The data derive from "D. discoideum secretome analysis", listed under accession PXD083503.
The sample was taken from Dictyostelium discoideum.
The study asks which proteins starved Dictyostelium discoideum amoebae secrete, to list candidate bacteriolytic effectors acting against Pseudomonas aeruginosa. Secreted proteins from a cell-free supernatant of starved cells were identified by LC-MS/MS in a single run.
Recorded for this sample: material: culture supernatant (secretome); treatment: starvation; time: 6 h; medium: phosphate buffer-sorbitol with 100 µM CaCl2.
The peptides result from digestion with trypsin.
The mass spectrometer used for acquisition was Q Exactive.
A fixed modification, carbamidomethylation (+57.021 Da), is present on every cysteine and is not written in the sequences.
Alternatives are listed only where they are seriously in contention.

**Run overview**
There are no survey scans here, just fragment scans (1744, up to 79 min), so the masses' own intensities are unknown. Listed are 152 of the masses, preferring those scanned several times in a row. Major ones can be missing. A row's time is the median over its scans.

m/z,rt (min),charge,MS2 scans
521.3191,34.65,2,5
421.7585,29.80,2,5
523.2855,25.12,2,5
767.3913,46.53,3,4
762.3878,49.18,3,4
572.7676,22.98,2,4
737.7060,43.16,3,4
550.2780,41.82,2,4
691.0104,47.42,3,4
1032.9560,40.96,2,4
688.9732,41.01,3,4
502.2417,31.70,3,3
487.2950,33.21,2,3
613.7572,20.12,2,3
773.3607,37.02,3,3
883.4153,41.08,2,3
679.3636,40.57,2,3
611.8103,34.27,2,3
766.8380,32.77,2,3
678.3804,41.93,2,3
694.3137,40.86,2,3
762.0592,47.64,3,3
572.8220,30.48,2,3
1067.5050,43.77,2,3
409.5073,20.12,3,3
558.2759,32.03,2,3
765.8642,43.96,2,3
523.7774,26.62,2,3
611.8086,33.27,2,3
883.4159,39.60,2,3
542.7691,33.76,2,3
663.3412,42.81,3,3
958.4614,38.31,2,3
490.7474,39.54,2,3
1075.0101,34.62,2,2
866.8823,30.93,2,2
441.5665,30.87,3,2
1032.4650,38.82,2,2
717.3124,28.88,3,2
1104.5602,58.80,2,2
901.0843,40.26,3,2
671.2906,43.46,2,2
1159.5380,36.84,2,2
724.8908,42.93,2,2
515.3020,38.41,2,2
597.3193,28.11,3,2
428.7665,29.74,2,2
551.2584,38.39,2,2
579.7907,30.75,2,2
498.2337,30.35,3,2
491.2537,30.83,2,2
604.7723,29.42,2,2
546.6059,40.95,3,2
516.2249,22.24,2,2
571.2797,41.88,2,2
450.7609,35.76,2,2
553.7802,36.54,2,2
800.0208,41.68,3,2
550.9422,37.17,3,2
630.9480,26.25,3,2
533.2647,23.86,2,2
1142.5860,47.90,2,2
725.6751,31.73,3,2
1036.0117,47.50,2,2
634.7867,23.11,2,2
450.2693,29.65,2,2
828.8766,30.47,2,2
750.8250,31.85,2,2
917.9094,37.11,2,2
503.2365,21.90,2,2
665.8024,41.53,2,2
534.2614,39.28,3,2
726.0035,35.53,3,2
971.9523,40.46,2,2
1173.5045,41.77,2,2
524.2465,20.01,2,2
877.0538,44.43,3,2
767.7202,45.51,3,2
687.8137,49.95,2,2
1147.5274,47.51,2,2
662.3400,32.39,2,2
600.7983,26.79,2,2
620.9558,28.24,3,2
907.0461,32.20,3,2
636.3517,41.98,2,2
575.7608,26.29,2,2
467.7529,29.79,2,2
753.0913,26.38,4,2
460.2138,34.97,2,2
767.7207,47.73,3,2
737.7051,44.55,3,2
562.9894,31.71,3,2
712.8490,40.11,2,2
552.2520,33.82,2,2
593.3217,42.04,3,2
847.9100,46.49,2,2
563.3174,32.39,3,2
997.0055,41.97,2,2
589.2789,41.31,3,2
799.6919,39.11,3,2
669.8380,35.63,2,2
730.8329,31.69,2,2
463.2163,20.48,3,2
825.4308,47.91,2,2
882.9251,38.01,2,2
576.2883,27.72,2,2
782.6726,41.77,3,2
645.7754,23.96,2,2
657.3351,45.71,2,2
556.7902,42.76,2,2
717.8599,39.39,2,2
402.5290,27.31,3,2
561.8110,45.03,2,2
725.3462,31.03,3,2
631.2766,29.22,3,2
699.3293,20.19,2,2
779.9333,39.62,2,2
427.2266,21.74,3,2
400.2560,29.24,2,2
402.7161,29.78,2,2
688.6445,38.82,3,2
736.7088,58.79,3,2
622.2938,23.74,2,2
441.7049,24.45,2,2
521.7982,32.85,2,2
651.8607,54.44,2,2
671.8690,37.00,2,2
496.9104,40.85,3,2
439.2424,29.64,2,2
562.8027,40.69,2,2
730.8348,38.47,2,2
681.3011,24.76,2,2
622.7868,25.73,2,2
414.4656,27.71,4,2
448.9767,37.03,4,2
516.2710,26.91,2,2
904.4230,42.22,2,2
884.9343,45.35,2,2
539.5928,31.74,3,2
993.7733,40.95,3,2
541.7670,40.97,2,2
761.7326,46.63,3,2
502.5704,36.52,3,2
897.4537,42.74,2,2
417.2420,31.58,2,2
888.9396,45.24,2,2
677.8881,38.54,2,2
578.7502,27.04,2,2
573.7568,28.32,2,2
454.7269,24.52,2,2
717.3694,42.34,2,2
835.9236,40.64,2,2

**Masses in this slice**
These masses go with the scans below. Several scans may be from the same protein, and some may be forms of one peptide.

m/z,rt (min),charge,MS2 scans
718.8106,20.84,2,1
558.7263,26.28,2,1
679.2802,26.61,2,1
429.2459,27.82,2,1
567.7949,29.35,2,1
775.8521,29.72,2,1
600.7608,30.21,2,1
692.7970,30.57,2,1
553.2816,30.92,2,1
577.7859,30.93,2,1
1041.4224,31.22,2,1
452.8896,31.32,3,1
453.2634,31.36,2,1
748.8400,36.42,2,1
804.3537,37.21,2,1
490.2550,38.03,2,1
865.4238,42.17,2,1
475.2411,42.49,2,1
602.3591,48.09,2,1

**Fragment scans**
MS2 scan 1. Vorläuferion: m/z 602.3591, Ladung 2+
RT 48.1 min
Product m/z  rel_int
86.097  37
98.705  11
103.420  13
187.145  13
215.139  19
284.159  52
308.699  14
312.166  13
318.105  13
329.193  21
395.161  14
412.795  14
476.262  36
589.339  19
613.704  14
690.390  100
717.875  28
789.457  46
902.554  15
Fragment ions: 329.193 [y_3]; 476.262 [y_4]; 589.339 [y_5]; 690.390 [y_6]; 789.457 [y_7]; 902.554 [y_8]; 312.166 [y_3-NH3]; 284.159 [b_3-H2O]; 187.145 [int(TL-CO)]; 215.139 [int(TL)]; 86.097 [immonium L/I]
Putative peptide: LSTLVTLFPGR [secure]

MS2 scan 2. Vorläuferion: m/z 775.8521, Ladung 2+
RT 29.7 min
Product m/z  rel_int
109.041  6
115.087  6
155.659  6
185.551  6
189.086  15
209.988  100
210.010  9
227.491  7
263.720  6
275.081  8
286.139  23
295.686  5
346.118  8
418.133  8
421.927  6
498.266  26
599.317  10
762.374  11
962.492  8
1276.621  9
Fragment ions: 498.266 [y_4]; 599.317 [y_5]; 762.374 [y_6]; 962.492 [y_8]; 1276.621 [y_11]; 275.081 [b_2]; 346.118 [b_3]
Putative peptide: CNANESLYTPPER [secure]

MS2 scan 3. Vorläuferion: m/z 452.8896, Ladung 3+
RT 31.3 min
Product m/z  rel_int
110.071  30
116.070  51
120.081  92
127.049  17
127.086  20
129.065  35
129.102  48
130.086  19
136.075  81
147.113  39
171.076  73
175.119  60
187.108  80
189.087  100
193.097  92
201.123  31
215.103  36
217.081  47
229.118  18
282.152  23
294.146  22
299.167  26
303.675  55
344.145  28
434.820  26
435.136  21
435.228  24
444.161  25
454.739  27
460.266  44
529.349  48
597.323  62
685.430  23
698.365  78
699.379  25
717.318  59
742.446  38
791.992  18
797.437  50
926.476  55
Fragment ions: 175.119 [y_1]; 460.266 [y_3]; 597.323 [y_4]; 299.167 [y_4²⁺]; 698.365 [y_5]; 797.437 [y_6]; 926.476 [y_7]; 217.081 [b_2]; 454.739 [y_7-H2O²⁺]; 189.087 [a_2]; 344.145 [int(DVE)]; 110.071 [immonium H]
Putative peptide: TDDVEVTHWVR [secure]

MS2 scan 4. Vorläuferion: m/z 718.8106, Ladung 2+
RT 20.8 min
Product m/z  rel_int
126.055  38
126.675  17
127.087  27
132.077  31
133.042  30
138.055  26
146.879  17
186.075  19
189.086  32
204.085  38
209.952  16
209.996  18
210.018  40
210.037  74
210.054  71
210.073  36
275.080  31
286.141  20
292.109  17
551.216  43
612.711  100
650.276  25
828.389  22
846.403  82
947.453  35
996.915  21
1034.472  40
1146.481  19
Fragment ions: 551.216 [y_4]; 650.276 [y_5]; 846.403 [y_7]; 947.453 [y_8]; 1034.472 [y_9]; 275.080 [b_3]; 828.389 [y_7-H2O]; 286.141 [int(STP)]; 133.042 [immonium C(cam)]
Putative peptide: GGCQSTPVVCEDK [secure]

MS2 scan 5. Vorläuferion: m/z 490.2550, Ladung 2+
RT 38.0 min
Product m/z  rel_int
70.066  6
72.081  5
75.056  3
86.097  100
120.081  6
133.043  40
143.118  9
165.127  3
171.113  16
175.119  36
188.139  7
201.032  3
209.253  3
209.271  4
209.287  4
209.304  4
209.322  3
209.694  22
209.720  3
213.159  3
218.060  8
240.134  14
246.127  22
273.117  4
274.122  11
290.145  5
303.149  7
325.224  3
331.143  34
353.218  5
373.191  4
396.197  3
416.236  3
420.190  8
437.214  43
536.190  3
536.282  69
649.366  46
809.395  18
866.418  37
Fragment ions: 175.119 [y_1]; 290.145 [y_2]; 437.214 [y_3]; 536.282 [y_4]; 649.366 [y_5]; 809.395 [y_6]; 866.418 [y_7]; 171.113 [b_2]; 331.143 [b_3]; 273.117 [y_2-NH3]; 420.190 [y_3-NH3]; 396.197 [y_6-H2O²⁺]; 143.118 [a_2]; 303.149 [a_3]; 213.159 [int(LV)]; 218.060 [int(GC)]; 246.127 [int(CL-CO)]; 274.122 [int(CL)]; 373.191 [int(CLV)]; 72.081 [immonium V]; 86.097 [immonium L/I]; 120.081 [immonium F]; 133.043 [immonium C(cam)]
Putative peptide: LGCLVFDR [secure]

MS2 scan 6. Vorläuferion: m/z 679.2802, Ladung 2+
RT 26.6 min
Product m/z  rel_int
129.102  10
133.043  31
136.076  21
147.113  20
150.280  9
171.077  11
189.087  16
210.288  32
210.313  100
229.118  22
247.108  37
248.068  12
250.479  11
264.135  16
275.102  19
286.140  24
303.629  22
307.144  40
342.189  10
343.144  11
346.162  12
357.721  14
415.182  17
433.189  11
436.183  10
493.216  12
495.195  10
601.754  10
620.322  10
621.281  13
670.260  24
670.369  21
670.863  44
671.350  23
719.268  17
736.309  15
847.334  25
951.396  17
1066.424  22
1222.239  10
Fragment ions: 147.113 [y_1]; 307.144 [y_2]; 493.216 [y_3]; 621.281 [y_4]; 736.309 [y_5]; 951.396 [y_7]; 1066.424 [y_8]; 129.102 [y_1-H2O]; 275.102 [b_2-NH3]; 719.268 [b_6-H2O]; 264.135 [a_2]; 133.043 [immonium C(cam)]; 136.076 [immonium Y]
Putative peptide: QYDSQDQWCK [secure]

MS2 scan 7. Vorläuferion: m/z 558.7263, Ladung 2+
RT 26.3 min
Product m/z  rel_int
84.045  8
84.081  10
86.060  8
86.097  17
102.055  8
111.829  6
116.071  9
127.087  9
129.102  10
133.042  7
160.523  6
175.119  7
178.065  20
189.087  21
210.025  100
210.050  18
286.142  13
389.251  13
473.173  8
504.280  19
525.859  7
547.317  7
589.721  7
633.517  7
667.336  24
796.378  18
Fragment ions: 175.119 [y_1]; 389.251 [y_3]; 504.280 [y_4]; 667.336 [y_5]; 796.378 [y_6]; 133.042 [a_1]; 84.045 [immonium E-H2O]; 86.097 [immonium L/I]; 102.055 [immonium E]
Putative peptide: CCEYDTLR [secure]

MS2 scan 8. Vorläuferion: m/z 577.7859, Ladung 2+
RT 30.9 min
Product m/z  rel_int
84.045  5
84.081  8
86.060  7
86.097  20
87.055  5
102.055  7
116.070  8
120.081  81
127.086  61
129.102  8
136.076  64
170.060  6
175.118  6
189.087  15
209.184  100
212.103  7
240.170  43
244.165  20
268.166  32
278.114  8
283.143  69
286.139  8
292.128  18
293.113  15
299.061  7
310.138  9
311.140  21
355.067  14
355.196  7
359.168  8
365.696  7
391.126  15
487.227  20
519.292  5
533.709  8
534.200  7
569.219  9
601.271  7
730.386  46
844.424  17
Fragment ions: 244.165 [y_2]; 519.292 [y_4]; 730.386 [y_6]; 365.696 [y_6²⁺]; 844.424 [y_7]; 311.140 [b_2]; 129.102 [y_1-H2O]; 355.196 [y_3-NH3]; 283.143 [a_2]; 212.103 [int(NP)]; 278.114 [int(YN)]; 359.168 [int(PNF)]; 487.227 [int(PNFQ)]; 84.045 [immonium Q-NH3]; 84.081 [immonium K-NH3]; 87.055 [immonium N]; 120.081 [immonium F]; 136.076 [immonium Y]
Putative peptide: FYNPNFQPK [favoured]

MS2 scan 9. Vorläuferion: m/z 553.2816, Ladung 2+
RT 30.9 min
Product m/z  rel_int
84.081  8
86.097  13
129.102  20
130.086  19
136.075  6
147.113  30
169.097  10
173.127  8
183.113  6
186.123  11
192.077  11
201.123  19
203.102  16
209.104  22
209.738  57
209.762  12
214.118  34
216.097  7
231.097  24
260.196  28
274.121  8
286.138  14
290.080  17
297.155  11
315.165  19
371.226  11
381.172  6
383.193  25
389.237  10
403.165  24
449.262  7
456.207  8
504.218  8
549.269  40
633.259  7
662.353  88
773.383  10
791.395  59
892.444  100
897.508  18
Fragment ions: 147.113 [y_1]; 260.196 [y_2]; 389.237 [y_3]; 549.269 [y_4]; 662.353 [y_5]; 791.395 [y_6]; 892.444 [y_7]; 214.118 [b_3]; 315.165 [b_4]; 129.102 [y_1-H2O]; 130.086 [y_1-NH3]; 371.226 [y_3-H2O]; 773.383 [y_6-H2O]; 297.155 [b_4-H2O]; 186.123 [a_3]; 173.127 [int(VT-CO)]; 183.113 [int(VT-H2O)]; 201.123 [int(VT)]; 203.102 [int(TE-CO)]; 231.097 [int(TE)]; 274.121 [int(LC)]; 290.080 [int(CE)]; 403.165 [int(ELC)]; 84.081 [immonium K-NH3]; 86.097 [immonium L/I]
Putative peptide: GGVTELCEIK [secure]

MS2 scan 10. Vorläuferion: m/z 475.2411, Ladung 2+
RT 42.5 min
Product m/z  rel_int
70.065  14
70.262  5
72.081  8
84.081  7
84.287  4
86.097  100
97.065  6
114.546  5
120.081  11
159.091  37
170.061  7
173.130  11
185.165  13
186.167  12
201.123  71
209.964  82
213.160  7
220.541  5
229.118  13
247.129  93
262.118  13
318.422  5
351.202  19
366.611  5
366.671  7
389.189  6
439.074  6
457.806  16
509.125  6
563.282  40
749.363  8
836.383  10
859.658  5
Fragment ions: 351.202 [y_3]; 563.282 [y_5]; 749.363 [y_6]; 201.123 [b_2]; 366.671 [y_6-NH3²⁺]; 173.130 [a_2]; 70.065 [immonium P]; 84.081 [immonium K-NH3]; 86.097 [immonium L/I]; 120.081 [immonium F]; 159.091 [immonium W]
Putative peptide: ISWPDGFK [probable]

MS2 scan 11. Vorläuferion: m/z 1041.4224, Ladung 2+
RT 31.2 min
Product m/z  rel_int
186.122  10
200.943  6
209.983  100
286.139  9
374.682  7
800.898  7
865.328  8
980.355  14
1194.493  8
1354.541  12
Fragment ions: 865.328 [y_7]; 980.355 [y_8]; 1194.493 [y_10]; 1354.541 [y_11]; 186.122 [a_2]
Putative peptide: NVDDGNLCTIDACNEDEK [uncertain]

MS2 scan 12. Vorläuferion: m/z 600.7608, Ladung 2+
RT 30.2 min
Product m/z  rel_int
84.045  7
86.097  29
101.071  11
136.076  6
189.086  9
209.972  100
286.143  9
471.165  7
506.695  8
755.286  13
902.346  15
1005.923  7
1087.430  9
Fragment ions: 755.286 [y_6]; 902.346 [y_7]; 1087.430 [y_9]; 506.695 [y_8-H2O²⁺]; 84.045 [immonium Q-NH3]; 86.097 [immonium L/I]; 101.071 [immonium Q]
Putative peptide: IGQFSCDMSR [probable]

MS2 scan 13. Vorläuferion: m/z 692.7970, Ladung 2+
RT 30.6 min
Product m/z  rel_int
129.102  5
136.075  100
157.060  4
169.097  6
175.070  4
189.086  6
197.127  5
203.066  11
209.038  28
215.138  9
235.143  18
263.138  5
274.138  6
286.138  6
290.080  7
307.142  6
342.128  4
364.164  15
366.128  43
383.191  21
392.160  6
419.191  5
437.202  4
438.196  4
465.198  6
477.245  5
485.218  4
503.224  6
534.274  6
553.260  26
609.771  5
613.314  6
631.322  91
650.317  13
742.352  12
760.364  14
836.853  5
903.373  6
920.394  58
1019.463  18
Fragment ions: 307.142 [y_2]; 364.164 [y_3]; 477.245 [y_4]; 534.274 [y_5]; 631.322 [y_6]; 760.364 [y_7]; 920.394 [y_8]; 1019.463 [y_9]; 203.066 [b_2]; 366.128 [b_3]; 465.198 [b_4]; 129.102 [y_1-H2O]; 742.352 [y_7-H2O]; 903.373 [y_8-NH3]; 175.070 [a_2]; 437.202 [a_4]; 235.143 [int(YV-CO)]; 263.138 [int(YV)]; 290.080 [int(CE)]; 485.218 [int(PGLGC)]; 136.075 [immonium Y]
Putative peptide: SDYVCEPGLGCK [secure]

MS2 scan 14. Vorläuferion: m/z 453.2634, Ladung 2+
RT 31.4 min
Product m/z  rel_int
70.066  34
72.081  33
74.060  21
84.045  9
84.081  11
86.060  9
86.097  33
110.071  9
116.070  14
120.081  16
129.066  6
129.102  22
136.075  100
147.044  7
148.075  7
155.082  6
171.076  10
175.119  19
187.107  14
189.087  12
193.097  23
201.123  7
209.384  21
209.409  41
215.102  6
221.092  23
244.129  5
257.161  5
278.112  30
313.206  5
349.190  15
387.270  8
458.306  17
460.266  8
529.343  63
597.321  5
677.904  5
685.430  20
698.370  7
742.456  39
Fragment ions: 175.119 [y_1]; 387.270 [y_3]; 458.306 [y_4]; 529.343 [y_5]; 685.430 [y_7]; 742.456 [y_8]; 221.092 [b_2]; 278.112 [b_3]; 257.161 [y_2-NH3]; 193.097 [a_2]; 72.081 [immonium V]; 86.097 [immonium L/I]; 136.075 [immonium Y]
Putative peptide: YGGVAALVR [secure]

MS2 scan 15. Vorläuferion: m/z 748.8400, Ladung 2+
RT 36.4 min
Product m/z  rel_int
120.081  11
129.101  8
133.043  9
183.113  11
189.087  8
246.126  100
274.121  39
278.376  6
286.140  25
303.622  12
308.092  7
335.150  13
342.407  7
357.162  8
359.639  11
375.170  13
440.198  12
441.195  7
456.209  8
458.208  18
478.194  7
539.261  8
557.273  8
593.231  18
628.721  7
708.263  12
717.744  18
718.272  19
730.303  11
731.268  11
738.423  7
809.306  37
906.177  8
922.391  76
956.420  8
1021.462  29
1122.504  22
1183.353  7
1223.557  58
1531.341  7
Fragment ions: 335.150 [y_2]; 593.231 [y_4]; 708.263 [y_5]; 809.306 [y_6]; 922.391 [y_7]; 1021.462 [y_8]; 1122.504 [y_9]; 1223.557 [y_10]; 274.121 [b_2]; 375.170 [b_3]; 357.162 [b_3-H2O]; 458.208 [b_4-H2O]; 557.273 [b_5-H2O]; 133.043 [a_1]; 246.126 [a_2]
Putative peptide: CITTVLTDEECR [secure]

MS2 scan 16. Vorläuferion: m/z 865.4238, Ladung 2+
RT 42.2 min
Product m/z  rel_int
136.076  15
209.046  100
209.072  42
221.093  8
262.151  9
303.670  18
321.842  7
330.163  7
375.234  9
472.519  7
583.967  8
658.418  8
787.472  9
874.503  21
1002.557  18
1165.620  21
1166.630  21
Fragment ions: 262.151 [y_2]; 375.234 [y_3]; 658.418 [y_6]; 787.472 [y_7]; 874.503 [y_8]; 1002.557 [y_9]; 1165.620 [y_10]; 221.093 [b_2]; 136.076 [immonium Y]; 1166.630 [y_10+i]
Putative peptide: YGSQEYQSEVALLSR [secure]

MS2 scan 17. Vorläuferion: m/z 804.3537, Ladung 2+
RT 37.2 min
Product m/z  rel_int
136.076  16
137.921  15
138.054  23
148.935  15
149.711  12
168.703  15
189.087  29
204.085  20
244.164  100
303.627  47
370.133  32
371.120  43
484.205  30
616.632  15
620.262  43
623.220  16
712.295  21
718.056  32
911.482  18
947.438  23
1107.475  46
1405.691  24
Fragment ions: 244.164 [y_2]; 620.262 [y_5]; 947.438 [y_8]; 1107.475 [y_9]; 370.133 [b_4-H2O]; 371.120 [b_4-NH3]; 484.205 [b_5-NH3]
Putative peptide: QGSDICDLVTCDPK [probable]

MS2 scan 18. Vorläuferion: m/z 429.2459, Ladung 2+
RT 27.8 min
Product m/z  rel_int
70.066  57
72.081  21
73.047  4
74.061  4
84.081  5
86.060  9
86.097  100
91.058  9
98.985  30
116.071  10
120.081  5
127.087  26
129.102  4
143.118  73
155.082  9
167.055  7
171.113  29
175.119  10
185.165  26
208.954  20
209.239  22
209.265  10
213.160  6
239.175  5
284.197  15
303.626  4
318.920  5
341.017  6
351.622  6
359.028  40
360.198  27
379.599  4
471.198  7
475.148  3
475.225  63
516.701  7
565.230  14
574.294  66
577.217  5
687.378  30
Fragment ions: 175.119 [y_1]; 360.198 [y_3]; 475.225 [y_4]; 574.294 [y_5]; 687.378 [y_6]; 171.113 [b_2]; 284.197 [b_3]; 143.118 [a_2]; 185.165 [int(LV-CO)]; 213.160 [int(LV)]; 72.081 [immonium V]; 86.097 [immonium L/I]
Putative peptide: GLLVDNAR [secure]

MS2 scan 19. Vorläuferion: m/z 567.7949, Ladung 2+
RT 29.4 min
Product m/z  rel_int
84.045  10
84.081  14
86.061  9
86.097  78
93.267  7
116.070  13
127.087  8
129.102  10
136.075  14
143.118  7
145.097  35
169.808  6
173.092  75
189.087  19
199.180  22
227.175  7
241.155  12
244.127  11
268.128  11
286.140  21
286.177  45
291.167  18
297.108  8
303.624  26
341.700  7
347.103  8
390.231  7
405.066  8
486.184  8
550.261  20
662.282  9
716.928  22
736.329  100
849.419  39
Fragment ions: 291.167 [y_3]; 390.231 [y_4]; 550.261 [y_5]; 736.329 [y_7]; 849.419 [y_8]; 173.092 [b_2]; 286.177 [b_3]; 129.102 [y_1-H2O]; 662.282 [y_6-NH3]; 145.097 [a_2]; 199.180 [int(LI-CO)]; 227.175 [int(LI)]; 244.127 [int(VSG)]; 347.103 [int(GEC)]; 84.045 [immonium E-H2O]; 84.081 [immonium K-NH3]; 86.097 [immonium L/I]
Putative peptide: TALIGECVSGK [secure]

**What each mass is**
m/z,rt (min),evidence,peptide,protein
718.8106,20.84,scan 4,GGCQSTPVVCEDK,psiP
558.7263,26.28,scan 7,CCEYDTLR,psiP
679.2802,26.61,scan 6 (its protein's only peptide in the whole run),QYDSQDQWCK,Uncharacterized protein (Q7KWR5) (rests on one peptide)
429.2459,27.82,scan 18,GLLVDNAR,hexa2
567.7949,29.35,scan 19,TALIGECVSGK,Transmembrane protein (Q556S7)
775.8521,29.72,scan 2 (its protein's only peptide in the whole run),CNANESLYTPPER,DDB_G0274171 (rests on one peptide)
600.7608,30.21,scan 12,IGQFSCDMSR,hexa2
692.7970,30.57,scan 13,SDYVCEPGLGCK,psiP
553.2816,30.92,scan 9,GGVTELCEIK,Transmembrane protein (Q556S7)
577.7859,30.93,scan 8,FYNPNFQPK (uncertain),"psiP, if the peptide is right"
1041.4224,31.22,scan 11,NVDDGNLCTIDACNEDEK (uncertain),"psiP, if the peptide is right"
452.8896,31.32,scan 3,TDDVEVTHWVR,Carboxypeptidase Q (Q54MN6)
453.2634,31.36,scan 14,YGGVAALVR,Carboxypeptidase Q (Q54MN6)
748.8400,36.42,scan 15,CITTVLTDEECR,psiP
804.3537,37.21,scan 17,QGSDICDLVTCDPK,psiP
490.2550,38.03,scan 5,LGCLVFDR,psiP
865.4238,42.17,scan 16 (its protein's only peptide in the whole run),YGSQEYQSEVALLSR,comF-1 (rests on one peptide)
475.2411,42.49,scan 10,ISWPDGFK,psiP
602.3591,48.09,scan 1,LSTLVTLFPGR,Carboxypeptidase Q (Q54MN6)

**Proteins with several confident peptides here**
- Scans 1, 3 and 14: 3 peptides of Carboxypeptidase Q (DDB_G0285823, Q54MN6). These scans cover residues 107-117, 145-155 and 234-242 of its 506 residues.
- Scans 4, 5, 7, 10, 13, 15 and 17: 7 peptides of Protein psiP (psiP, Q54VS2). These scans cover residues 91-98, 416-427, 434-447, 455-474, 590-602 and 640-647 of its 756 residues. Scans 8 and 11 may belong here too.
- Scans 9 and 19: 2 peptides of Transmembrane protein (DDB_G0273113, Q556S7). These scans cover residues 82-91 and 97-107 of its 250 residues.
- Scans 12 and 18: 2 peptides of Beta-hexosaminidase subunit A2 (hexa2, Q54SC9). These scans cover residues 167-174 and 491-500 of its 541 residues.